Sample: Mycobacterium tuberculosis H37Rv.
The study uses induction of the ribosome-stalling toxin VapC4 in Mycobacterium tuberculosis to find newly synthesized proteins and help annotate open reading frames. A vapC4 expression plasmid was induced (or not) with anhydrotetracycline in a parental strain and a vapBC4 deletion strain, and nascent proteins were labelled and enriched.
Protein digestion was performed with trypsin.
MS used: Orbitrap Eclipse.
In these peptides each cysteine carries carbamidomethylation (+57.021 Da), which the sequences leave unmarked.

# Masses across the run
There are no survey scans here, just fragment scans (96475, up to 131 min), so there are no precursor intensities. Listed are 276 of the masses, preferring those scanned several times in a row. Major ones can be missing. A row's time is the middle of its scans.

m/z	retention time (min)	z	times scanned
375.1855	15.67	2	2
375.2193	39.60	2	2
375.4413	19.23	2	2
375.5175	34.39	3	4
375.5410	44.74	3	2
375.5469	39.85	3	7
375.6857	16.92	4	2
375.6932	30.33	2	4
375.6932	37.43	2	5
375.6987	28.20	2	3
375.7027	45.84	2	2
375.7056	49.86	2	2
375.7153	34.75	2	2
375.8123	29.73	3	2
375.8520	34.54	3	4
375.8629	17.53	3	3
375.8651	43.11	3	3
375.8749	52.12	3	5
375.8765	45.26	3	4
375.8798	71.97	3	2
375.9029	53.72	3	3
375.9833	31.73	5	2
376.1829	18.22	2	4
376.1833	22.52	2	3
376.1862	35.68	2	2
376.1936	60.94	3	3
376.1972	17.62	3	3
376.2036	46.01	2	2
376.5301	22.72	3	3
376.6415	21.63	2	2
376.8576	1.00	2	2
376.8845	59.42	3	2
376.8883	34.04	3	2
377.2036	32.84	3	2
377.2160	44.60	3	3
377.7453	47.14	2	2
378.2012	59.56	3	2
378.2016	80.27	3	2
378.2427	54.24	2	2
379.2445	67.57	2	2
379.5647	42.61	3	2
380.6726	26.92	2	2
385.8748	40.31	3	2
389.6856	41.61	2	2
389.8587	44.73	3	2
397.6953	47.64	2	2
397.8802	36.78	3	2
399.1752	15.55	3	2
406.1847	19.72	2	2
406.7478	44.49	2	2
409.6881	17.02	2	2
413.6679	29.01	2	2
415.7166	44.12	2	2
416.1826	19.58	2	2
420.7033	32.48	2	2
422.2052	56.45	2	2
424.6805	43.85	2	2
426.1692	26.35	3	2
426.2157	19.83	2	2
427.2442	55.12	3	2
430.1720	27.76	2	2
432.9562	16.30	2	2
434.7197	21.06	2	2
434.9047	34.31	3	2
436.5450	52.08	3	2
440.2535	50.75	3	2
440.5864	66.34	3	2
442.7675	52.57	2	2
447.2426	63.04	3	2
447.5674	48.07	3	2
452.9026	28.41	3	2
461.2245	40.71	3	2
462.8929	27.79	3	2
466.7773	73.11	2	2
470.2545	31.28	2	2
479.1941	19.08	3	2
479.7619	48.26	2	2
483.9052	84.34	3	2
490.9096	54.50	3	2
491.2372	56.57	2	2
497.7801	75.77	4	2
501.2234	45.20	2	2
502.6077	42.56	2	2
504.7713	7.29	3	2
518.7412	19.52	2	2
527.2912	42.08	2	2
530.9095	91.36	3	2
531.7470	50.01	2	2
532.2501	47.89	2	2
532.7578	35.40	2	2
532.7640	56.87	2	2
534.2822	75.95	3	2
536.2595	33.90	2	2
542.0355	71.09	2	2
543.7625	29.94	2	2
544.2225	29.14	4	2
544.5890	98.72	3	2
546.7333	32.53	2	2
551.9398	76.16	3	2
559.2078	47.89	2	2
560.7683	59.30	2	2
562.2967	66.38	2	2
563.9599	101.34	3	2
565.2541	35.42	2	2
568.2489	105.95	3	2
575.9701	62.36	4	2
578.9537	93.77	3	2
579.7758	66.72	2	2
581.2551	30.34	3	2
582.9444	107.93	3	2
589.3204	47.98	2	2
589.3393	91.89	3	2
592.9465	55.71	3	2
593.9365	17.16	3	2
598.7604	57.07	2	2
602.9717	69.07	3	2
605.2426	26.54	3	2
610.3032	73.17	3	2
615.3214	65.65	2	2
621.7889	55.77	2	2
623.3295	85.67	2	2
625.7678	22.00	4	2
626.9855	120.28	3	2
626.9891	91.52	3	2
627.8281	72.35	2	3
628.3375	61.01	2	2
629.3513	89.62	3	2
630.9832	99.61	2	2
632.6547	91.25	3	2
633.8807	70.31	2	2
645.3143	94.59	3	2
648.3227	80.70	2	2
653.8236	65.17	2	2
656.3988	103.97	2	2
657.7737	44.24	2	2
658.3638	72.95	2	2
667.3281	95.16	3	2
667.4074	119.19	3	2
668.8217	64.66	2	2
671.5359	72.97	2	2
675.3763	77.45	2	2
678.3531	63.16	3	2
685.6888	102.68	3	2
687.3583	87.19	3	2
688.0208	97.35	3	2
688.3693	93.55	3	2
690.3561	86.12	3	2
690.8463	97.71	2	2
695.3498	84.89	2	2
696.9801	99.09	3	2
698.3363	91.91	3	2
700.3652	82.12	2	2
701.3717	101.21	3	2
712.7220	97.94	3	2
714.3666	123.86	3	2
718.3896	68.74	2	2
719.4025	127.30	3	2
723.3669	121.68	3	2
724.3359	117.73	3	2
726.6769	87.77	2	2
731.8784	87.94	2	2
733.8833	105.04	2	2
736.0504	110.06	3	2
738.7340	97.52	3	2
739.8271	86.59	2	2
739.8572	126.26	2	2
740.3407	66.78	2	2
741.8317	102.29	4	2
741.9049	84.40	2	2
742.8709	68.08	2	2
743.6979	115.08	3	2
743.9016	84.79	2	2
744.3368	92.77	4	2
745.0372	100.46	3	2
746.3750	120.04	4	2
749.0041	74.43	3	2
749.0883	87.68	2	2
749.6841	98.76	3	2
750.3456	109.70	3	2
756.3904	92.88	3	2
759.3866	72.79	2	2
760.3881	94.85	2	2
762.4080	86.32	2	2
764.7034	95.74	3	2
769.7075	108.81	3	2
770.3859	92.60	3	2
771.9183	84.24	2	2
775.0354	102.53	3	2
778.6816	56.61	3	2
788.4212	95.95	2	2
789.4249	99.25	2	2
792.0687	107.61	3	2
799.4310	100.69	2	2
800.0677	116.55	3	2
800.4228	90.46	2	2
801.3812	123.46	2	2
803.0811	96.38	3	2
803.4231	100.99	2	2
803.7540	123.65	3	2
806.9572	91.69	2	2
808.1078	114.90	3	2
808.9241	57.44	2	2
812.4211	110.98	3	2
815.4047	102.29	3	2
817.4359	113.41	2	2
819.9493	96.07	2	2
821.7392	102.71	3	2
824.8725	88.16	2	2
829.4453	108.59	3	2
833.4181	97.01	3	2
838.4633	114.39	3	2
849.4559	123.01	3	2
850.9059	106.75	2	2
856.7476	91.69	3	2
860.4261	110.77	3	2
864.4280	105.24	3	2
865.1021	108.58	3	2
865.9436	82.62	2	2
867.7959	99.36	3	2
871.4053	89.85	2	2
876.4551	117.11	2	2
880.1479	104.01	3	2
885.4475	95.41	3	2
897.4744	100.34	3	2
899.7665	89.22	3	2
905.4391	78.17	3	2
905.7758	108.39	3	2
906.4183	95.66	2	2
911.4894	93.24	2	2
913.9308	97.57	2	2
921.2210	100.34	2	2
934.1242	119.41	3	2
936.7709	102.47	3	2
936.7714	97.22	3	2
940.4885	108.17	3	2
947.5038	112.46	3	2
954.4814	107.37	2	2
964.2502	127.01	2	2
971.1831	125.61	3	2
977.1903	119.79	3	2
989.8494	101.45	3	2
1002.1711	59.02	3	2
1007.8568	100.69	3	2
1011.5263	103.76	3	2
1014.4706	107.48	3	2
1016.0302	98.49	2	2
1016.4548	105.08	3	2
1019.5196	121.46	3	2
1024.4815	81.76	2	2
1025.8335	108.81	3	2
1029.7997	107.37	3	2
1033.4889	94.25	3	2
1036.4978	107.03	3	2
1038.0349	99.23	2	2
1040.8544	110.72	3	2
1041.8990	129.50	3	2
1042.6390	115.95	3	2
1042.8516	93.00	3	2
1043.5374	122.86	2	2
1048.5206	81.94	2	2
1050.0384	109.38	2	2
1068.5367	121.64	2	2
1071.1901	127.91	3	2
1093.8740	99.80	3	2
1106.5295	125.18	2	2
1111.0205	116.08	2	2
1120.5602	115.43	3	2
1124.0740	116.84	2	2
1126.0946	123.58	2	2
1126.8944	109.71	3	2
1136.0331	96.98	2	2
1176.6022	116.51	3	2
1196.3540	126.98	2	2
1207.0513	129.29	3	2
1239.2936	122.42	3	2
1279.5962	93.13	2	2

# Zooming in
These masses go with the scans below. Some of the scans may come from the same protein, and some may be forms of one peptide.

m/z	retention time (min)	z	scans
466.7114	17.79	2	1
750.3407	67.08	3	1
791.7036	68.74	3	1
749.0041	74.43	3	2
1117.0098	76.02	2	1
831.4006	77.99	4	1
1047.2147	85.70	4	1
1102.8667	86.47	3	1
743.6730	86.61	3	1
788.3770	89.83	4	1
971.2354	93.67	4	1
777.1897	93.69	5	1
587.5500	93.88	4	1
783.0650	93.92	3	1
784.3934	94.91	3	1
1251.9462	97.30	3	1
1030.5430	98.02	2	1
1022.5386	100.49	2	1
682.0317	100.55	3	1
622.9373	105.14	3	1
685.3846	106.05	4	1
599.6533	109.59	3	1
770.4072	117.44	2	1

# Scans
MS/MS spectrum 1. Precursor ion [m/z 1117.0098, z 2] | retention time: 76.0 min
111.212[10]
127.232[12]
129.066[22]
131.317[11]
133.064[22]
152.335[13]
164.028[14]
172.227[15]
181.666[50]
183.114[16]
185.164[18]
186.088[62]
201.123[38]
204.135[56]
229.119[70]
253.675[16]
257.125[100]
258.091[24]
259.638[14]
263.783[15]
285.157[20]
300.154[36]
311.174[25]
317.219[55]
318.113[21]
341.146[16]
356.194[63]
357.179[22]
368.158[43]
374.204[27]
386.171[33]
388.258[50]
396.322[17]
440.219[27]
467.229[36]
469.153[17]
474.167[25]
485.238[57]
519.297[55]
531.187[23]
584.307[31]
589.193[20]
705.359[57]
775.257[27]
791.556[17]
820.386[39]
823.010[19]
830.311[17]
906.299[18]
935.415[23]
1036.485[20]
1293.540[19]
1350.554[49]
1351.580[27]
Best hit: VEAGQVIADGPCTDDGEMALGK [99%]
Source protein: DNA-directed RNA polymerase subunit beta (rpoB, P9WGY9)
Identified fragments:
* 204.135 = y2
* 317.219 = y3
* 388.258 = y4
* 519.297 = y5
* 705.359 = y7
* 820.386 = y8
* 935.415 = y9
* 1293.540 = y12
* 1350.554 = y13
* 229.119 = b2
* 300.154 = b3
* 357.179 = b4
* 485.238 = b5
* 584.307 = b6
* 467.229 = b5-H2O
* 201.123 = a2
* 129.066 = int. AG
* 186.088 = int. GQ
* 257.125 = int. AGQ
* 258.091 = int. PC
* 285.157 = int. GQV
* 318.113 = int. GEM
* 341.146 = int. ADGP
* 356.194 = int. AGQV
* 386.171 = int. EAGQ
* 474.167 = int. PCTD
* 589.193 = int. PCTDD

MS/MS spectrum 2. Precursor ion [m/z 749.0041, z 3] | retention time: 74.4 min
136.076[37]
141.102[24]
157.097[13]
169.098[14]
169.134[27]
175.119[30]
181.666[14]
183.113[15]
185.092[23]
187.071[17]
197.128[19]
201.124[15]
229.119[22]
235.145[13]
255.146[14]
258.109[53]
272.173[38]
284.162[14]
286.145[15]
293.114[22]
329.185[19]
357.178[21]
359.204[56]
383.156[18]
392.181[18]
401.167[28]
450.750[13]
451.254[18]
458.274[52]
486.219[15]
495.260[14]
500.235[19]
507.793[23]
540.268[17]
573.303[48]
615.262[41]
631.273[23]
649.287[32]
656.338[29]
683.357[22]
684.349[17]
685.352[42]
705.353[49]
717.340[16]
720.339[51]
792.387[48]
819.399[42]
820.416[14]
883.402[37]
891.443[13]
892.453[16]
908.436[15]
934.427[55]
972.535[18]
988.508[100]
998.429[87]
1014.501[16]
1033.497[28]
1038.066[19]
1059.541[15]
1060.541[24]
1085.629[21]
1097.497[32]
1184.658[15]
Best hit: AGEVEYVPSSEVDYM[Oxidation]DVSPR [99%]
Source protein: DNA-directed RNA polymerase subunit beta (rpoB, P9WGY9)
Identified fragments:
* 175.119 = y1
* 272.173 = y2
* 359.204 = y3
* 458.274 = y4
* 573.303 = y5
* 720.339 = y6
* 883.402 = y7
* 998.429 = y8
* 1097.497 = y9
* 258.109 = b3
* 357.178 = b4
* 486.219 = b5
* 649.287 = b6
* 255.146 = y2-NH3
* 656.338 = y6-CH4SO
* 819.399 = y7-CH4SO
* 934.427 = y8-CH4SO
* 1033.497 = y9-CH4SO
* 631.273 = b6-H2O
* 329.185 = a4
* 284.162 = int. VPS
* 392.181 = int. VEY
* 401.167 = int. PSSE
* 500.235 = int. PSSEV
* 615.262 = int. PSSEVD
* 136.076 = Imm-Y
Further peaks fit a co-eluting peptide: APPPIAHSTVLVAPVSPSTASSR, 3+, precursor 748.08. Ions: b2 169.098, y7 705.353, y8 792.387, y10 988.508, y11 1059.541

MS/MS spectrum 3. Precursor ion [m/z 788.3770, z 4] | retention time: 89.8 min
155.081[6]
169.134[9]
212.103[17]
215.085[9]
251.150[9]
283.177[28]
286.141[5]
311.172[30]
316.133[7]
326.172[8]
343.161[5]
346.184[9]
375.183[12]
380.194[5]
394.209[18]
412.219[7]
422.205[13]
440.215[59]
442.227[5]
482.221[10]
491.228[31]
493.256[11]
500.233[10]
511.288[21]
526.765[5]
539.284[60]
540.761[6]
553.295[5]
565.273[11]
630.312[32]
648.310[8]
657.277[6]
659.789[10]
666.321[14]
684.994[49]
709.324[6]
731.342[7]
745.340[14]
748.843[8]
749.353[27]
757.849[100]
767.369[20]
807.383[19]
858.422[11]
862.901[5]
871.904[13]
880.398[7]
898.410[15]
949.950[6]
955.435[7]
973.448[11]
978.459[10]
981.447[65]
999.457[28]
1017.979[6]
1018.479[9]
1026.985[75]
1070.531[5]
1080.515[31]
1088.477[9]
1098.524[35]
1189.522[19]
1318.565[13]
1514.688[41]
Best hit: LHEGQTTMTVPGGVEVPVETDDIDHFGNR [99%]
Source protein: DNA-directed RNA polymerase subunit beta (rpoB, P9WGY9)
Identified fragments:
* 346.184 = y3
* 493.256 = y4
* 630.312 = y5
* 745.340 = y6
* 858.422 = y7
* 973.448 = y8
* 1088.477 = y9
* 1189.522 = y10
* 1318.565 = y11
* 659.789 = y11(2+)
* 709.324 = y12(2+)
* 1514.688 = y13
* 757.849 = y13(2+)
* 807.383 = y14(2+)
* 871.904 = y15(2+)
* 949.950 = y17(2+)
* 978.459 = y18(2+)
* 1026.985 = y19(2+)
* 684.994 = y19(3+)
* 251.150 = b2
* 380.194 = b3
* 565.273 = b5
* 666.321 = b6
* 767.369 = b7
* 898.410 = b8
* 999.457 = b9
* 500.233 = b9(2+)
* 1098.524 = b10
* 955.435 = y8-H2O
* 748.843 = y13-H2O(2+)
* 862.901 = y15-H2O(2+)
* 1017.979 = y19-H2O(2+)
* 1018.479 = y19-NH3(2+)
* 648.310 = b6-H2O
* 749.353 = b7-H2O
* 375.183 = b7-H2O(2+)
* 880.398 = b8-H2O
* 981.447 = b9-H2O
* 491.228 = b9-H2O(2+)
* 1080.515 = b10-H2O
* 540.761 = b10-H2O(2+)
* 1070.531 = a10
* 155.081 = int. PG
* 212.103 = int. PGG
* 286.141 = int. GVE
* 311.172 = int. VPGG
* 326.172 = int. EVP
* 343.161 = int. GGVE
* 440.215 = int. PGGVE
* 539.284 = int. PGGVEV
* 657.277 = int. PVETDD

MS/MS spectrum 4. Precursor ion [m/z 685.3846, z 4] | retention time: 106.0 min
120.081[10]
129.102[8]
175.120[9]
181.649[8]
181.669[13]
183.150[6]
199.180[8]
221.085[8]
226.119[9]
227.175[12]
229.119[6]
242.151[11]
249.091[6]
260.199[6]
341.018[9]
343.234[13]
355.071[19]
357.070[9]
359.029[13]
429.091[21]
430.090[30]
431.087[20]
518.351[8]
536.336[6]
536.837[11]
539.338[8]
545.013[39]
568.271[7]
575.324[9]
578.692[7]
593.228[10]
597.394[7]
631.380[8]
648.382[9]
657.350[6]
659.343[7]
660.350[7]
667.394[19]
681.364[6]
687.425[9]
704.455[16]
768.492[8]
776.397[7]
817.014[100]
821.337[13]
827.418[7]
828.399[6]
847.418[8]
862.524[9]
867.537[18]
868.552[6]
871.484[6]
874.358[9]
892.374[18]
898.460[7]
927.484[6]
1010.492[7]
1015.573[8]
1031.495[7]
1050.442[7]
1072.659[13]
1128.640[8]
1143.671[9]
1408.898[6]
Best hit: M[Oxidation]TTQDVEAITPQTLINIRPVVAAIK [90%]
Source protein: DNA-directed RNA polymerase subunit beta (rpoB, P9WGY9)
Identified fragments:
* 260.199 = y2
* 597.394 = y11(2+)
* 704.455 = y13(2+)
* 768.492 = y14(2+)
* 817.014 = y15(2+)
* 545.013 = y15(3+)
* 867.537 = y16(2+)
* 578.692 = y16(3+)
* 249.091 = b2
* 593.228 = b5
* 821.337 = b7
* 892.374 = b8
* 129.102 = y1-H2O
* 874.358 = b8-H2O
* 242.151 = int. VAA

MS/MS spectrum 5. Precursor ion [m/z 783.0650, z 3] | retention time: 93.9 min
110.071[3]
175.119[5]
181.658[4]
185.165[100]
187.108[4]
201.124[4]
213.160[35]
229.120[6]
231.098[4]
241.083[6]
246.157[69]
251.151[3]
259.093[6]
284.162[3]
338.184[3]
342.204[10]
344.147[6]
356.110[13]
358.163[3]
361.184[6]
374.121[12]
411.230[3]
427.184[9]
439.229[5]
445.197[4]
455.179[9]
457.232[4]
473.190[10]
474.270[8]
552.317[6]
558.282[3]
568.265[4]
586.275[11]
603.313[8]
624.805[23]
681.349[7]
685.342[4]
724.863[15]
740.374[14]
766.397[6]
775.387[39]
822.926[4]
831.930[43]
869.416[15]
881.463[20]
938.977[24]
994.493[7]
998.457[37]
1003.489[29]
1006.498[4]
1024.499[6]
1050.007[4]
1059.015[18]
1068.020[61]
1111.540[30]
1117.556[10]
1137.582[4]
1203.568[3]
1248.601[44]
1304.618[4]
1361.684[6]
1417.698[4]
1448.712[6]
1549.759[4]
Best hit: LVEEDVLTSIHIEEHEIDAR [99%]
Source protein: DNA-directed RNA polymerase subunit beta (rpoB, P9WGY9)
Identified fragments:
* 175.119 = y1
* 246.157 = y2
* 361.184 = y3
* 474.270 = y4
* 603.313 = y5
* 740.374 = y6
* 869.416 = y7
* 998.457 = y8
* 1111.540 = y9
* 1248.601 = y10
* 624.805 = y10(2+)
* 1361.684 = y11
* 681.349 = y11(2+)
* 1448.712 = y12
* 724.863 = y12(2+)
* 1549.759 = y13
* 775.387 = y13(2+)
* 831.930 = y14(2+)
* 881.463 = y15(2+)
* 938.977 = y16(2+)
* 1003.489 = y17(2+)
* 1068.020 = y18(2+)
* 1117.556 = y19(2+)
* 213.160 = b2
* 342.204 = b3
* 586.275 = b5
* 685.342 = b6
* 822.926 = y14-H2O(2+)
* 994.493 = y17-H2O(2+)
* 1059.015 = y18-H2O(2+)
* 568.265 = b5-H2O
* 185.165 = a2
* 558.282 = a5
* 201.124 = int. SI
* 229.120 = int. VE
* 231.098 = int. EE-CO
* 241.083 = int. EE-H2O
* 251.151 = int. IH
* 259.093 = int. EE
* 338.184 = int. SIH
* 344.147 = int. EDV
* 356.110 = int. EED-H2O
* 358.163 = int. VEE
* 374.121 = int. EED
* 439.229 = int. TSIH
* 457.232 = int. EDVL
* 473.190 = int. VEED
* 110.071 = Imm-H

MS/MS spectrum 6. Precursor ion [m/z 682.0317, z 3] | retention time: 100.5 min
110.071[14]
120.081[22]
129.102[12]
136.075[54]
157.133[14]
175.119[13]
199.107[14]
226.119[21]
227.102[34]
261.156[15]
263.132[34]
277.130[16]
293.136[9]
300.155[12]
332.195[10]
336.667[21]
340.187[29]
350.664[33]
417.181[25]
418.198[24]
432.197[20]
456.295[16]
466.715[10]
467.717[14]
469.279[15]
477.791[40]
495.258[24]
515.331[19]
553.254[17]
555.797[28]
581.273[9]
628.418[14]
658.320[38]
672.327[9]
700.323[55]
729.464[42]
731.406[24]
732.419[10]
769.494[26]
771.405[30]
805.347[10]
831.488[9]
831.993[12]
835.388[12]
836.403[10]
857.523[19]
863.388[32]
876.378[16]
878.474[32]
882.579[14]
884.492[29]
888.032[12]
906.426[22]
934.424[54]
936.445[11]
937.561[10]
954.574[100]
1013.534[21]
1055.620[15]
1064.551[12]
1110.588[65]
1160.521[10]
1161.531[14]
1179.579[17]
Best hit: MTTQDVEAITPQTLINIR [99%]
Source protein: DNA-directed RNA polymerase subunit beta (rpoB, P9WGY9)
Identified fragments:
* 175.119 = y1
* 515.331 = y4
* 628.418 = y5
* 729.464 = y6
* 857.523 = y7
* 954.574 = y8
* 477.791 = y8(2+)
* 1055.620 = y9
* 805.347 = b7
* 876.378 = b8
* 469.279 = y8-NH3(2+)
* 300.155 = int. VEA

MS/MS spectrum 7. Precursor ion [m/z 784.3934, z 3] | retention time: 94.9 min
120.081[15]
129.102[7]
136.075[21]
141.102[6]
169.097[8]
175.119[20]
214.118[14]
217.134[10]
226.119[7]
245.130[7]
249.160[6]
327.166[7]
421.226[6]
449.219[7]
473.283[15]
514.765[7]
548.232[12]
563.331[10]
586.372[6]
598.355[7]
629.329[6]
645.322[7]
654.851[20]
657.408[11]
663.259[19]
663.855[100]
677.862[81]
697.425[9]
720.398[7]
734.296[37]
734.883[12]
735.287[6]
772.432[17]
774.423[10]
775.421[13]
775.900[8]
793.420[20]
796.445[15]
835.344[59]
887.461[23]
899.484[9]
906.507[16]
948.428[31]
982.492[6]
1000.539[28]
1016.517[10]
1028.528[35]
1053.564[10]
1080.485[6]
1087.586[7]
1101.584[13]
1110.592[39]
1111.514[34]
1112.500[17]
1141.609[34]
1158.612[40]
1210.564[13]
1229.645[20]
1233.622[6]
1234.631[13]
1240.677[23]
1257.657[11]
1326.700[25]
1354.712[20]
Best hit: KVVDGVVSDEIVYLTADEEDR [50%] / KVVDGVVSDELVYLTADEEDR [50%]
Source protein: DNA-directed RNA polymerase subunit beta (rpoB, P9WGY9)
Identified fragments for the leading candidate:
* 175.119 = y1
* 548.232 = y4
* 663.259 = y5
* 734.296 = y6
* 835.344 = y7
* 948.428 = y8
* 1210.564 = y10
* 598.355 = b6
* 697.425 = b7
* 899.484 = b9
* 1028.528 = b10
* 514.765 = b10(2+)
* 1141.609 = b11
* 1240.677 = b12
* 136.075 = Imm-Y
Further peaks fit a co-eluting peptide: AGLPAGTLDDAIGQLR, 2+, precursor 784.43. Ions: y4 473.283, y6 657.408, y7 772.432, y8 887.461, y9 1000.539, y10 1101.584, y11 1158.612, y12 1229.645, y13 1326.700

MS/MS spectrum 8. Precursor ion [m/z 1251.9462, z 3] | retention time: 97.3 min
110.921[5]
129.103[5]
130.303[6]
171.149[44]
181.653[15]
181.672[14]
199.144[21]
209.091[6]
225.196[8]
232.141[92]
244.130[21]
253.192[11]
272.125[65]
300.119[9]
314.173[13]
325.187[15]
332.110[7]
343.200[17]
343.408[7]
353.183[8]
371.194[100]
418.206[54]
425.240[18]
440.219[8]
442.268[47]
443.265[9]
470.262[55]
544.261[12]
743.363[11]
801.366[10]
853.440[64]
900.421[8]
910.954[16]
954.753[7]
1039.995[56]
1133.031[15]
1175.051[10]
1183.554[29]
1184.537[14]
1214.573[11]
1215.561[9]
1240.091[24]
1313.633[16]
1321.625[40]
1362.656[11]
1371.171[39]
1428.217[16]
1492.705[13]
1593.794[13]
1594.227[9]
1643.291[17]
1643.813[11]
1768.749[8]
Best hit: VVDGVVSDEIVYLTADEEDRHVVAQANSPIDADGR [99%]
Source protein: DNA-directed RNA polymerase subunit beta (rpoB, P9WGY9)
Identified fragments:
* 232.141 = y2
* 418.206 = y4
* 743.363 = y7
* 1214.573 = y12
* 1313.633 = y13
* 853.440 = y16(2+)
* 910.954 = y17(2+)
* 1039.995 = y19(2+)
* 1133.031 = y21(2+)
* 1183.554 = y22(2+)
* 1240.091 = y23(2+)
* 1321.625 = y24(2+)
* 1371.171 = y25(2+)
* 199.144 = b2
* 314.173 = b3
* 371.194 = b4
* 470.262 = b5
* 900.421 = b9
* 1175.051 = y22-NH3(2+)
* 1362.656 = y25-NH3(2+)
* 353.183 = b4-H2O
* 171.149 = a2
* 343.200 = a4
* 442.268 = a5
* 272.125 = int. VDG
* 332.110 = int. SDE

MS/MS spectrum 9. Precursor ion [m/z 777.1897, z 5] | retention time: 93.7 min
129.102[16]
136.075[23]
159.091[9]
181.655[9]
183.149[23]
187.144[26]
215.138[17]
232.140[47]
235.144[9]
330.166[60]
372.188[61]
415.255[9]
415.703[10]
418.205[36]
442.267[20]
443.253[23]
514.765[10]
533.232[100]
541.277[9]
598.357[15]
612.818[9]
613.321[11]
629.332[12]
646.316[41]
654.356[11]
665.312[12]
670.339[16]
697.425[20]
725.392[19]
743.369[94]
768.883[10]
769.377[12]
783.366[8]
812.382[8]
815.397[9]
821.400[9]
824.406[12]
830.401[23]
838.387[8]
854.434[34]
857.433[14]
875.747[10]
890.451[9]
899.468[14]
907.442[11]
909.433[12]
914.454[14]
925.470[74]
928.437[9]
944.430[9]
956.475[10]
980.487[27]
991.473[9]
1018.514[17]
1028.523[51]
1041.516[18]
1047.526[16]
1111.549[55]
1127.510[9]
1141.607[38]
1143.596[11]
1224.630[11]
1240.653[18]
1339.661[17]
Against scan 8, this peptide measures about 128.10 Da heavier. The peaks in common include that scan's y2, y4 and y7. Shifted by that mass: that scan's b3 to 442.267 (b4 here), b5 to 598.357 (b6 here), b9 to 1028.523 (b10 here).
Best hit: KVVDGVVSDEIVYLTADEEDRHVVAQANSPIDADGR [90%]
Source protein: DNA-directed RNA polymerase subunit beta (rpoB, P9WGY9)
Identified fragments:
* 232.140 = y2
* 418.205 = y4
* 533.232 = y5
* 646.316 = y6
* 743.369 = y7
* 372.188 = y7(2+)
* 830.401 = y8
* 415.703 = y8(2+)
* 442.267 = b4
* 598.357 = b6
* 697.425 = b7
* 1028.523 = b10
* 514.765 = b10(2+)
* 1141.607 = b11
* 812.382 = y8-H2O
* 187.144 = int. LT-CO
* 215.138 = int. LT
* 136.075 = Imm-Y

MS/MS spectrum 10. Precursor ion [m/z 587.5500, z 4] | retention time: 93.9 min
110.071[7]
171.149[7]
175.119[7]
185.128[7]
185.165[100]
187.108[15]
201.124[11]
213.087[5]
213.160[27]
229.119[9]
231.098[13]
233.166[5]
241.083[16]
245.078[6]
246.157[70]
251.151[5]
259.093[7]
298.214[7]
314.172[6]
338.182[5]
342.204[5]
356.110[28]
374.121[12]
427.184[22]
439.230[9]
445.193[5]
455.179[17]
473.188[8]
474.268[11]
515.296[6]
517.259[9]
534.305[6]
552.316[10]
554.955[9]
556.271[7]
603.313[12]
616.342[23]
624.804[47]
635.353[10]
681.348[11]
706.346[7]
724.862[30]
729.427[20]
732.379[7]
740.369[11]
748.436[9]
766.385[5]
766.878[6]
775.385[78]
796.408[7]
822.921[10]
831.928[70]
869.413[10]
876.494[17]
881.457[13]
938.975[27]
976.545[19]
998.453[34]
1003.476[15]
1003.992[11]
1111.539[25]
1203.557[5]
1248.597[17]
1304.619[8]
Same neutral mass as scan 5, at another charge and at about the same time. Recurring here: that scan's y10, y10(2+), y11(2+), y12(2+), y13(2+), y14(2+), y15(2+) and y16(2+).
Best hit: LVEEDVLTSIHIEEHEIDAR [99%]
Source protein: DNA-directed RNA polymerase subunit beta (rpoB, P9WGY9)
Identified fragments:
* 175.119 = y1
* 246.157 = y2
* 474.268 = y4
* 603.313 = y5
* 740.369 = y6
* 869.413 = y7
* 998.453 = y8
* 1111.539 = y9
* 556.271 = y9(2+)
* 1248.597 = y10
* 624.804 = y10(2+)
* 681.348 = y11(2+)
* 724.862 = y12(2+)
* 775.385 = y13(2+)
* 517.259 = y13(3+)
* 831.928 = y14(2+)
* 554.955 = y14(3+)
* 881.457 = y15(2+)
* 938.975 = y16(2+)
* 213.160 = b2
* 342.204 = b3
* 766.385 = y13-H2O(2+)
* 766.878 = y13-NH3(2+)
* 822.921 = y14-H2O(2+)
* 185.165 = a2
* 201.124 = int. SI
* 229.119 = int. VE
* 231.098 = int. EE-CO
* 241.083 = int. EE-H2O
* 245.078 = int. ED
* 251.151 = int. IH
* 259.093 = int. EE
* 338.182 = int. SIH
* 356.110 = int. EED-H2O
* 374.121 = int. EED
* 439.230 = int. TSIH
* 473.188 = int. VEED
* 110.071 = Imm-H
Further peaks fit a co-eluting peptide: LALFLTTPAAR, 2+, precursor 587.35. Ions: b2 185.128, b3 298.214, y5 515.296, y6 616.342, y7 729.427, y8 876.494

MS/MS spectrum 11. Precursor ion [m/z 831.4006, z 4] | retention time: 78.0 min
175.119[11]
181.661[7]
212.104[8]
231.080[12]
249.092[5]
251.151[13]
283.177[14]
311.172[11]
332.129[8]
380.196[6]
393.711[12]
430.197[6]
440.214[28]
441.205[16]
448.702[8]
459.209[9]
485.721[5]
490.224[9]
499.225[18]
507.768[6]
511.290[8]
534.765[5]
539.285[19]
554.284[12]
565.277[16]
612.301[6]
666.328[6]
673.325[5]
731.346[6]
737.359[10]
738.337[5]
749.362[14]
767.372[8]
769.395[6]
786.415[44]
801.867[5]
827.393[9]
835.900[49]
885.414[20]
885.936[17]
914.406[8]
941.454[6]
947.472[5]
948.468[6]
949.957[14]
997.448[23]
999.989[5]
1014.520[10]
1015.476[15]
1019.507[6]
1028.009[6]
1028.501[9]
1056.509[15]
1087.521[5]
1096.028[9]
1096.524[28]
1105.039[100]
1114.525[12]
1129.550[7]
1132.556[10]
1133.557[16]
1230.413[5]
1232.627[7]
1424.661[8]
Compared with scan 3, this peptide measures about 172.09 Da heavier. The peaks in common include that scan's b2, b3, b5, b6 and b7.
Best hit: LHEGQTTM[Oxidation]TVPGGVEVPVETDDIDHFGNRR [99%]
Source protein: DNA-directed RNA polymerase subunit beta (rpoB, P9WGY9)
Identified fragments:
* 175.119 = y1
* 786.415 = y6
* 393.711 = y6(2+)
* 1014.520 = y8
* 507.768 = y8(2+)
* 1129.550 = y9
* 673.325 = y11(2+)
* 835.900 = y14(2+)
* 949.957 = y16(2+)
* 1028.009 = y18(2+)
* 1056.509 = y19(2+)
* 1105.039 = y20(2+)
* 251.151 = b2
* 380.196 = b3
* 565.277 = b5
* 666.328 = b6
* 767.372 = b7
* 914.406 = b8
* 1114.525 = b10
* 1424.661 = b14
* 769.395 = y6-NH3
* 827.393 = y14-NH3(2+)
* 941.454 = y16-NH3(2+)
* 1096.028 = y20-H2O(2+)
* 749.362 = b7-H2O
* 448.702 = b8-H2O(2+)
* 997.448 = b9-H2O
* 499.225 = b9-H2O(2+)
* 1096.524 = b10-H2O
* 212.104 = int. PGG
* 231.080 = int. TM[Oxidation]-H2O
* 249.092 = int. TM[Oxidation]
* 311.172 = int. VPGG
* 440.214 = int. PGGVE
* 539.285 = int. PGGVEV

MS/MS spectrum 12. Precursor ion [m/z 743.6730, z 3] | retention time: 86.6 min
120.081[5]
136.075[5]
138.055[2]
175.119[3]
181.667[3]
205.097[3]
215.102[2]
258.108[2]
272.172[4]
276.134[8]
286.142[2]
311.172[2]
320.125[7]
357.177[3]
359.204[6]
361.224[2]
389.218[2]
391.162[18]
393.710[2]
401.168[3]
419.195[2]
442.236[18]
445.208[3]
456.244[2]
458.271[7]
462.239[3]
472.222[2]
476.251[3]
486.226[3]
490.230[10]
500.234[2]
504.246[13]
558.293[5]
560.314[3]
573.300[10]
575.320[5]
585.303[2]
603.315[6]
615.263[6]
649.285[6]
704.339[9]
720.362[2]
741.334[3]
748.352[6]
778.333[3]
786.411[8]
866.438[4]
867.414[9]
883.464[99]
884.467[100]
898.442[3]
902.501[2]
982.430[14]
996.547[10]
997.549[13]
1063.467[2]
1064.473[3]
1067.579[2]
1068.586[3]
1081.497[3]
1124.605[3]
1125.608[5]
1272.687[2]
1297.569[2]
Relative to scan 2, this peptide measures about 15.99 Da lighter. Shared peaks include scan 2's b3, b4, b6, y1, y2, y3, y4 and y5. Moved by the same mass: scan 2's y6 to 704.339, y8 to 982.430, y9 to 1081.497.
Best hit: AGEVEYVPSSEVDYMDVSPR [99%]
Source protein: DNA-directed RNA polymerase subunit beta (rpoB, P9WGY9)
Identified fragments:
* 175.119 = y1
* 272.172 = y2
* 359.204 = y3
* 458.271 = y4
* 573.300 = y5
* 704.339 = y6
* 982.430 = y8
* 1081.497 = y9
* 1297.569 = y11
* 741.334 = y13(2+)
* 258.108 = b3
* 357.177 = b4
* 649.285 = b6
* 748.352 = b7
* 1064.473 = y9-NH3
* 136.075 = Imm-Y
Further peaks fit a co-eluting peptide: VDFGALPPEINSAR, 2+, precursor 743.39. Ions: b2 215.102, b4 419.195, b5 490.230, y5 560.314, b6 603.315, y7 786.411, y8 883.464, y9 996.547, y10 1067.579, y11 1124.605

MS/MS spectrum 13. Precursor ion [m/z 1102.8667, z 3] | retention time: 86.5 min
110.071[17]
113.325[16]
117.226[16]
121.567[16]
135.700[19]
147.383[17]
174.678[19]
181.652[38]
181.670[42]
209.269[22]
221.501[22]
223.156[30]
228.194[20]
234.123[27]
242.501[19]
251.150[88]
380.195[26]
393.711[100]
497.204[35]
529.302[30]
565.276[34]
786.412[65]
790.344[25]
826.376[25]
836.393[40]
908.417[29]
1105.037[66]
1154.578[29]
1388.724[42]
Against scan 11, this peptide measures about 16.00 Da lighter. Shared peaks include scan 11's b2, b3, b5, y6, y6(2+) and y20(2+).
Best hit: LHEGQTTMTVPGGVEVPVETDDIDHFGNRR [60%]
Source protein: DNA-directed RNA polymerase subunit beta (rpoB, P9WGY9), if the peptide is right
Identified fragments:
* 786.412 = y6
* 393.711 = y6(2+)
* 1105.037 = y20(2+)
* 1154.578 = y21(2+)
* 251.150 = b2
* 380.195 = b3
* 565.276 = b5
* 223.156 = a2
* 110.071 = Imm-H

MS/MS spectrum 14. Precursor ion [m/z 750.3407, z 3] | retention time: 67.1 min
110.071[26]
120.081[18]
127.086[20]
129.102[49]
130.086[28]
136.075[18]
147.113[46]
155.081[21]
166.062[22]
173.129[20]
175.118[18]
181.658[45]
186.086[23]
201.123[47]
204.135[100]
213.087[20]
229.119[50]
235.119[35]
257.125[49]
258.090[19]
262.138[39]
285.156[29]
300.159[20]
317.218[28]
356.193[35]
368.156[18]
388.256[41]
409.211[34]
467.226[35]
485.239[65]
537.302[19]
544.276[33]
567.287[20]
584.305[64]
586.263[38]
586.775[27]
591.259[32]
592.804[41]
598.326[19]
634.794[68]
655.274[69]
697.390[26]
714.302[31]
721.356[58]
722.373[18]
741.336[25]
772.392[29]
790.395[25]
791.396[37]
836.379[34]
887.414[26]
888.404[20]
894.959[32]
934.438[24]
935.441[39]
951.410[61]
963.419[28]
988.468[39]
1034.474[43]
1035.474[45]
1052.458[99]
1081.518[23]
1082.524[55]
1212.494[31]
Compared with scan 1, this peptide measures about 16.00 Da heavier. Recurring here: that scan's b2, b3, b5, b6, y2, y3 and y4. Shifted by that mass: scan 1's y7 to 721.356, y8 to 836.379, y9 to 951.410.
Best hit: VEAGQVIADGPCTDDGEM[Oxidation]ALGK [99%]
Source protein: DNA-directed RNA polymerase subunit beta (rpoB, P9WGY9)
Identified fragments:
* 147.113 = y1
* 204.135 = y2
* 317.218 = y3
* 388.256 = y4
* 721.356 = y7
* 836.379 = y8
* 951.410 = y9
* 1052.458 = y10
* 1212.494 = y11
* 655.274 = y12(2+)
* 229.119 = b2
* 300.159 = b3
* 485.239 = b5
* 584.305 = b6
* 697.390 = b7
* 129.102 = y1-H2O
* 130.086 = y1-NH3
* 887.414 = y9-CH4SO
* 467.226 = b5-H2O
* 201.123 = a2
* 127.086 = int. GP-CO
* 155.081 = int. GP
* 186.086 = int. GQ
* 257.125 = int. AGQ
* 258.090 = int. PC
* 285.156 = int. GQV
* 356.193 = int. AGQV

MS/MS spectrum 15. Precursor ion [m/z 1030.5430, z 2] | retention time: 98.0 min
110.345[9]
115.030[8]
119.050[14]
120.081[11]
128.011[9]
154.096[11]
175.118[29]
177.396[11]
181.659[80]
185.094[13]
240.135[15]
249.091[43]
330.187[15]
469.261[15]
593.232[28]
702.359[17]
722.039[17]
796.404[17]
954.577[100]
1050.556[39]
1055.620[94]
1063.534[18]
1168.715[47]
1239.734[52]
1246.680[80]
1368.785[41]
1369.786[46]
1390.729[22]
Against scan 6, the neutral mass is about 16.00 Da heavier. The peaks in common include scan 6's y1, y8 and y9.
Best hit: M[Oxidation]TTQDVEAITPQTLINIR [90%]
Source protein: DNA-directed RNA polymerase subunit beta (rpoB, P9WGY9)
Identified fragments:
* 175.118 = y1
* 954.577 = y8
* 1055.620 = y9
* 1168.715 = y10
* 1239.734 = y11
* 1368.785 = y12
* 249.091 = b2
* 593.232 = b5
* 1369.786 = y12 13C

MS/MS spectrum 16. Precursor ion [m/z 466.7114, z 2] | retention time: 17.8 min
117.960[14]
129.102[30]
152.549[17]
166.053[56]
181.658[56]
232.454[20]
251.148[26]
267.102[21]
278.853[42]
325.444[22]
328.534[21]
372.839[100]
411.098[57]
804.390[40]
Best hit: LHEGQTTM[Oxidation] [75%]
Source protein: DNA-directed RNA polymerase subunit beta (rpoB, P9WGY9), if the peptide is right
Identified fragments:
* 166.053 = y1
* 267.102 = y2
* 251.148 = b2

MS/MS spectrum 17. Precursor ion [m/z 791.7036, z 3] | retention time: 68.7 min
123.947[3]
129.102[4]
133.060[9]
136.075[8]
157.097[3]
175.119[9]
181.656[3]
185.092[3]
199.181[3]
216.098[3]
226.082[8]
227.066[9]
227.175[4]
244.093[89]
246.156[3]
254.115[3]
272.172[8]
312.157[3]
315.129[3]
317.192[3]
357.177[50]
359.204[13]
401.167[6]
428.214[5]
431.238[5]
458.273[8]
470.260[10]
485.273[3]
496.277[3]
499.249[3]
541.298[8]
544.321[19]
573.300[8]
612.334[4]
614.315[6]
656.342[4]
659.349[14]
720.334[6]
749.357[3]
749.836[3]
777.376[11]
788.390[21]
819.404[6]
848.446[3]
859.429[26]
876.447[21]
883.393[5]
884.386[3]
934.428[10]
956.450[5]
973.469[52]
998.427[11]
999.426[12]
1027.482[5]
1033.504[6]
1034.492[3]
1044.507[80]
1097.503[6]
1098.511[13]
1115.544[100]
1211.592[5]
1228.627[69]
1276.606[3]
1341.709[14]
Relative to scan 2, the neutral mass is about 128.10 Da heavier. Recurring here: that scan's y2, y3, y4, y5, y6, y7, y8 and y9. Shifted by that mass: that scan's b4 to 485.273 (b5 here), b5 to 614.315 (b6 here), b6 to 777.376 (b7 here).
Best hit: KAGEVEYVPSSEVDYM[Oxidation]DVSPR [99%]
Source protein: DNA-directed RNA polymerase subunit beta (rpoB, P9WGY9)
Identified fragments:
* 175.119 = y1
* 272.172 = y2
* 359.204 = y3
* 458.273 = y4
* 573.300 = y5
* 720.334 = y6
* 883.393 = y7
* 998.427 = y8
* 1097.503 = y9
* 485.273 = b5
* 614.315 = b6
* 777.376 = b7
* 876.447 = b8
* 1276.606 = b12
* 656.342 = y6-CH4SO
* 819.404 = y7-CH4SO
* 934.428 = y8-CH4SO
* 185.092 = b4-NH3(2+)
* 848.446 = a8
* 136.075 = Imm-Y
* 999.426 = y8 13C

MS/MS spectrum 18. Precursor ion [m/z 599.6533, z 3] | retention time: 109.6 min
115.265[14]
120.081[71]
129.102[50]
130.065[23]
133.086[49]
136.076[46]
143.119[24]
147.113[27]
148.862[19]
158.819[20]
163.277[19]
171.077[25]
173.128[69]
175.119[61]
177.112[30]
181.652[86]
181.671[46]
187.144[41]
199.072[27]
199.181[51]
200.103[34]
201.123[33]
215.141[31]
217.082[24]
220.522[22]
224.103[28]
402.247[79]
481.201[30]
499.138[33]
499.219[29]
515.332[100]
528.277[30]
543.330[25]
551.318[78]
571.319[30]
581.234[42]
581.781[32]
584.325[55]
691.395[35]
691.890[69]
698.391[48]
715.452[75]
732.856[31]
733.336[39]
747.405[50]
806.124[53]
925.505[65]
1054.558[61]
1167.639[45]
Best hit: ESAQTLLENLFFKEK [99%]
Source protein: DNA-directed RNA polymerase subunit beta (rpoB, P9WGY9)
Identified fragments:
* 147.113 = y1
* 551.318 = y4
* 698.391 = y5
* 925.505 = y7
* 1054.558 = y8
* 1167.639 = y9
* 584.325 = y9(2+)
* 691.395 = y11(2+)
* 217.082 = b2
* 129.102 = y1-H2O
* 199.072 = b2-H2O
* 499.219 = b5-H2O
* 120.081 = Imm-F

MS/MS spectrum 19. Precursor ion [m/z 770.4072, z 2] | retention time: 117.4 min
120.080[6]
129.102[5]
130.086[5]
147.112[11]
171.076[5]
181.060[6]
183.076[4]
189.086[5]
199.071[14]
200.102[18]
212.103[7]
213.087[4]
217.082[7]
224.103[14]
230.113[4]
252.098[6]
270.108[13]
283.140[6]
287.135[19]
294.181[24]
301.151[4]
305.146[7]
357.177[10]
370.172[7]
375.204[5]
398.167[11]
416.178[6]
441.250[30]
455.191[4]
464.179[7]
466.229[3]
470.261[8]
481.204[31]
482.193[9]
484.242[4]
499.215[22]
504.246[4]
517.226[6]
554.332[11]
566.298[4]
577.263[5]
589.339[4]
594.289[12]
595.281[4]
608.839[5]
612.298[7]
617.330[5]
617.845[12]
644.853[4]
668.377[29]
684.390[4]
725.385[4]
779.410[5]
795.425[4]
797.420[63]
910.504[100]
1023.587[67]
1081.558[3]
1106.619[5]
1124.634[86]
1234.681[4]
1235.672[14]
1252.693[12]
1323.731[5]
Relative to scan 18, the neutral mass is about 257.14 Da lighter. Recurring here: scan 18's b2 and y1. Shifted by that mass: scan 18's y4 to 294.181 (y2 here), y5 to 441.250 (y3 here), y7 to 668.377 (y5 here), y8 to 797.420 (y6 here), y9 to 910.504 (y7 here).
Best hit: ESAQTLLENLFFK [99%]
Source protein: DNA-directed RNA polymerase subunit beta (rpoB, P9WGY9)
Identified fragments:
* 147.112 = y1
* 294.181 = y2
* 441.250 = y3
* 554.332 = y4
* 668.377 = y5
* 797.420 = y6
* 910.504 = y7
* 1023.587 = y8
* 1124.634 = y9
* 1252.693 = y10
* 1323.731 = y11
* 217.082 = b2
* 416.178 = b4
* 517.226 = b5
* 129.102 = y1-H2O
* 130.086 = y1-NH3
* 779.410 = y6-H2O
* 1106.619 = y9-H2O
* 1234.681 = y10-H2O
* 1235.672 = y10-NH3
* 617.845 = y10-H2O(2+)
* 199.071 = b2-H2O
* 270.108 = b3-H2O
* 398.167 = b4-H2O
* 499.215 = b5-H2O
* 612.298 = b6-H2O
* 725.385 = b7-H2O
* 1081.558 = b10-H2O
* 189.086 = a2
* 200.102 = int. AQ
* 212.103 = int. QT-H2O
* 230.113 = int. QT
* 283.140 = int. AQT-H2O
* 287.135 = int. SAQ
* 301.151 = int. AQT
* 357.177 = int. LEN
* 375.204 = int. NLF
* 470.261 = int. LLEN
* 504.246 = int. ENLF
* 120.080 = Imm-F

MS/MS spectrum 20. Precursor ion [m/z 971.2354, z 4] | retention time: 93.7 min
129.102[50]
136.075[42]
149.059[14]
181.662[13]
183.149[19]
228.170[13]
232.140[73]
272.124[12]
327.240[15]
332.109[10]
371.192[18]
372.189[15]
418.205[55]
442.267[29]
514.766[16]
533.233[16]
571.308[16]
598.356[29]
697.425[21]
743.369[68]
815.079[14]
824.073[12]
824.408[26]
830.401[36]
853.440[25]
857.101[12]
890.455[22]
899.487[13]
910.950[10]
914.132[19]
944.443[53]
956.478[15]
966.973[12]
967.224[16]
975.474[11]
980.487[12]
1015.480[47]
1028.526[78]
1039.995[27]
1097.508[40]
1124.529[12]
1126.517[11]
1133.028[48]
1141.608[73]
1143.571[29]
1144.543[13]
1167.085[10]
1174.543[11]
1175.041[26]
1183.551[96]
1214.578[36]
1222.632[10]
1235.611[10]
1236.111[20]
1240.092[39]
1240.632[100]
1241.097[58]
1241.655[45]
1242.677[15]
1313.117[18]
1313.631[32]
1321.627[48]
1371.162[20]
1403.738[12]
Same neutral mass as scan 9, at another charge and at about the same time. The peaks in common include that scan's b10(2+), b11, y2, y4, y5, y7, y7(2+) and y8.
Best hit: KVVDGVVSDEIVYLTADEEDRHVVAQANSPIDADGR [99%]
Source protein: DNA-directed RNA polymerase subunit beta (rpoB, P9WGY9)
Identified fragments:
* 232.140 = y2
* 418.205 = y4
* 533.233 = y5
* 743.369 = y7
* 372.189 = y7(2+)
* 830.401 = y8
* 944.443 = y9
* 1015.480 = y10
* 1214.578 = y12
* 1313.631 = y13
* 853.440 = y16(2+)
* 910.950 = y17(2+)
* 975.474 = y18(2+)
* 1039.995 = y19(2+)
* 1097.508 = y20(2+)
* 1133.028 = y21(2+)
* 1183.551 = y22(2+)
* 1240.092 = y23(2+)
* 1321.627 = y24(2+)
* 1371.162 = y25(2+)
* 228.170 = b2
* 327.240 = b3
* 442.267 = b4
* 598.356 = b6
* 697.425 = b7
* 899.487 = b9
* 1028.526 = b10
* 514.766 = b10(2+)
* 1141.608 = b11
* 571.308 = b11(2+)
* 1403.738 = b13
* 1167.085 = b21(2+)
* 1235.611 = b22(2+)
* 824.073 = b22(3+)
* 857.101 = b23(3+)
* 956.478 = b26(3+)
* 1126.517 = y11-NH3
* 1174.543 = y22-H2O(2+)
* 1175.041 = y22-NH3(2+)
* 1313.117 = y24-NH3(2+)
* 966.973 = p-NH3(4+)
* 272.124 = int. VDG
* 332.109 = int. SDE
* 371.192 = int. VVDG
* 136.075 = Imm-Y
* 824.408 = b22(3+) 13C
* 967.224 = p-NH3(4+) 13C
* 1236.111 = b22(2+) 13C

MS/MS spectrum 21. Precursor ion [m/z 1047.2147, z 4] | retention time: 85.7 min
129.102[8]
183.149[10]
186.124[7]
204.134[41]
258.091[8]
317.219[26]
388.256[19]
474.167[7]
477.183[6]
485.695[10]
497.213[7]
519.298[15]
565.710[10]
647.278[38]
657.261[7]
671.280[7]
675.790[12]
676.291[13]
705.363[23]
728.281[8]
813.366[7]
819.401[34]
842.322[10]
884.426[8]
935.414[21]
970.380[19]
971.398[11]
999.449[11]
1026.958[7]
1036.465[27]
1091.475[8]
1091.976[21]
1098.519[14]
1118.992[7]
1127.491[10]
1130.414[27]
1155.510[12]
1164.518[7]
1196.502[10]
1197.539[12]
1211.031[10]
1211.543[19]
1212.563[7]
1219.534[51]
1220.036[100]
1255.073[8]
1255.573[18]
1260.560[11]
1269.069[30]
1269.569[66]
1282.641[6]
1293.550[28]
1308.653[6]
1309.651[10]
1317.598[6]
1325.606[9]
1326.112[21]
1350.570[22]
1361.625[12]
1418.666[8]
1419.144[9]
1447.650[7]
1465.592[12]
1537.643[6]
Relative to scan 1, the neutral mass is about 1952.82 Da heavier. The peaks in common include that scan's y2, y3, y4, y5, y7, y9, y12 and y13.
Best hit: SNHGTCANQCPIVDAGDRVEAGQVIADGPCTDDGEMALGK [99%]
Source protein: DNA-directed RNA polymerase subunit beta (rpoB, P9WGY9)
Identified fragments:
* 204.134 = y2
* 317.219 = y3
* 388.256 = y4
* 519.298 = y5
* 705.363 = y7
* 935.414 = y9
* 1036.465 = y10
* 1196.502 = y11
* 1293.550 = y12
* 647.278 = y12(2+)
* 1350.570 = y13
* 675.790 = y13(2+)
* 1465.592 = y14
* 497.213 = b5
* 728.281 = b7
* 842.322 = b8
* 970.380 = b9
* 485.695 = b9(2+)
* 1130.414 = b10
* 565.710 = b10(2+)
* 1026.958 = b19(2+)
* 1091.475 = b20(2+)
* 1155.510 = b22(2+)
* 1219.534 = b23(2+)
* 813.366 = b23(3+)
* 1269.069 = b24(2+)
* 1325.606 = b25(2+)
* 129.102 = y1-H2O
* 186.124 = y2-H2O
* 477.183 = b9-NH3(2+)
* 1211.031 = b23-NH3(2+)
* 1260.560 = b24-NH3(2+)
* 258.091 = int. CP
* 474.167 = int. PCTD
* 676.291 = y13(2+) 13C
* 1220.036 = b23(2+) 13C
* 1269.569 = b24(2+) 13C
* 1326.112 = b25(2+) 13C

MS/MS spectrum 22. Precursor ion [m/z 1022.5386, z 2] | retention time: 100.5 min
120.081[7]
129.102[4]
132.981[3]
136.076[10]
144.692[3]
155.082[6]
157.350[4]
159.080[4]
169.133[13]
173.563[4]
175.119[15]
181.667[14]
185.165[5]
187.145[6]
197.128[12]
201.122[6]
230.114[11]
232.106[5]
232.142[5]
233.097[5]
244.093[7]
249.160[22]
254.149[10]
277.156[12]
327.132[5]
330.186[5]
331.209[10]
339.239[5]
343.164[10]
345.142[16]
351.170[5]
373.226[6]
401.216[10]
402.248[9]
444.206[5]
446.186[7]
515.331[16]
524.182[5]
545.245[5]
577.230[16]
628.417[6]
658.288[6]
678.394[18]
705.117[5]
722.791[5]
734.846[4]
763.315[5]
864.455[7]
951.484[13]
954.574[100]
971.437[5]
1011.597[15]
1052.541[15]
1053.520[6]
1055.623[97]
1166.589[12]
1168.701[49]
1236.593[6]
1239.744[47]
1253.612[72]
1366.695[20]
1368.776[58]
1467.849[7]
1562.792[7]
The same neutral mass as scan 6, in a different charge state and at about the same time. Recurring here: that scan's y1, y4, y5, y8 and y9.
Best hit: MTTQDVEAITPQTLINIR [99%]
Source protein: DNA-directed RNA polymerase subunit beta (rpoB, P9WGY9)
Identified fragments:
* 175.119 = y1
* 402.248 = y3
* 515.331 = y4
* 628.417 = y5
* 954.574 = y8
* 1055.623 = y9
* 1168.701 = y10
* 1239.744 = y11
* 1368.776 = y12
* 1467.849 = y13
* 233.097 = b2
* 577.230 = b5
* 658.288 = b6-H2O
* 971.437 = b9-H2O
* 230.114 = int. TQ
* 244.093 = int. QD
* 327.132 = int. TQD-H2O
* 343.164 = int. QDV
* 345.142 = int. TQD
* 444.206 = int. TQDV
* 446.186 = int. TTQD

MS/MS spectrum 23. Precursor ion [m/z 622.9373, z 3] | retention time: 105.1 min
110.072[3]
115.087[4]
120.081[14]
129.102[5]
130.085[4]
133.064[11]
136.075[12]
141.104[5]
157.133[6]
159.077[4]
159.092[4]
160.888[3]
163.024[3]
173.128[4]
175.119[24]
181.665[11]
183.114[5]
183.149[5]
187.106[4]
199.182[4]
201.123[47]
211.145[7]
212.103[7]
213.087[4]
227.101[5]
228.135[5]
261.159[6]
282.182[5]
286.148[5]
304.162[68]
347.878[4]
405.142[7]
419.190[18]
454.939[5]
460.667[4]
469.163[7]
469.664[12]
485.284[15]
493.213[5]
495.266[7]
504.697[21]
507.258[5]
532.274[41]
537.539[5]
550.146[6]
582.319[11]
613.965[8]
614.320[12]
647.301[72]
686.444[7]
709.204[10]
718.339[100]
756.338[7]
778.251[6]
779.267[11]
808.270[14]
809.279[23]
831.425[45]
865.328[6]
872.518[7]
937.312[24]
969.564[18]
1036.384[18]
Best hit: DIPNISDEVLADLDER plus an iron(III) ion in place of three protons (+52.911 Da), site not determined [90%]
Source protein: DNA-directed RNA polymerase subunit beta (rpoB, P9WGY9)
Identified fragments:
* 175.119 = y1
* 304.162 = y2
* 419.190 = y3
* 532.274 = y4
* 647.301 = y5
* 718.339 = y6
* 831.425 = y7
* 808.270 = b7
* 937.312 = b8
* 1036.384 = b9
* 173.128 = int. IS-CO
* 183.114 = int. IS-H2O
* 183.149 = int. IP-CO
* 201.123 = int. IS
* 211.145 = int. IP
* 212.103 = int. PN
* 228.135 = int. NI

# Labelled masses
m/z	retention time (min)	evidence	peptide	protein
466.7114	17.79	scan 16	LHEGQTTM[Oxidation] (uncertain)	rpoB, if the peptide is right
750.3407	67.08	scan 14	VEAGQVIADGPCTDDGEM[Oxidation]ALGK	rpoB
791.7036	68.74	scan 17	KAGEVEYVPSSEVDYM[Oxidation]DVSPR	rpoB
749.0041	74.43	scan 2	AGEVEYVPSSEVDYM[Oxidation]DVSPR	rpoB
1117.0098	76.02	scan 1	VEAGQVIADGPCTDDGEMALGK	rpoB
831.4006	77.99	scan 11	LHEGQTTM[Oxidation]TVPGGVEVPVETDDIDHFGNRR	rpoB
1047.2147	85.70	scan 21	SNHGTCANQCPIVDAGDRVEAGQVIADGPCTDDGEMALGK	rpoB
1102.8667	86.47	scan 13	LHEGQTTMTVPGGVEVPVETDDIDHFGNRR (uncertain)	rpoB, if the peptide is right
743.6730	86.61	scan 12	AGEVEYVPSSEVDYMDVSPR	rpoB
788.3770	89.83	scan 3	LHEGQTTMTVPGGVEVPVETDDIDHFGNR	rpoB
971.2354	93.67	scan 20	KVVDGVVSDEIVYLTADEEDRHVVAQANSPIDADGR	rpoB
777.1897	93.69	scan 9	KVVDGVVSDEIVYLTADEEDRHVVAQANSPIDADGR	rpoB
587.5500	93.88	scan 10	LVEEDVLTSIHIEEHEIDAR	rpoB
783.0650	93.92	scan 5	LVEEDVLTSIHIEEHEIDAR	rpoB
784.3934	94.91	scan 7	KVVDGVVSDEIVYLTADEEDR (I or L uncertain)	rpoB
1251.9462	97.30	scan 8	VVDGVVSDEIVYLTADEEDRHVVAQANSPIDADGR	rpoB
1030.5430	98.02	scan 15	M[Oxidation]TTQDVEAITPQTLINIR	rpoB
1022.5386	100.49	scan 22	MTTQDVEAITPQTLINIR	rpoB
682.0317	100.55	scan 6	MTTQDVEAITPQTLINIR	rpoB
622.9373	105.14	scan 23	DIPNISDEVLADLDER + an iron(III) ion in place of three protons (+52.911 Da) (site open)	rpoB
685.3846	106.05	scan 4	M[Oxidation]TTQDVEAITPQTLINIRPVVAAIK	rpoB
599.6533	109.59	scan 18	ESAQTLLENLFFKEK	rpoB
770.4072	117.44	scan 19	ESAQTLLENLFFK	rpoB

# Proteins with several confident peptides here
- Scans 1, 2, 3, 4, 5, 6, 7, 8, 9, 10, 11, 12, 14, 15, 17, 18, 19, 20, 21, 22 and 23: 15 peptides of DNA-directed RNA polymerase subunit beta (rpoB, P9WGY9). These scans cover residues 290-304, 348-377, 404-428, 518-553, 564-584, 678-717, 741-760 and 772-787 of its 1178 residues. Scans 13 and 16 may belong here too.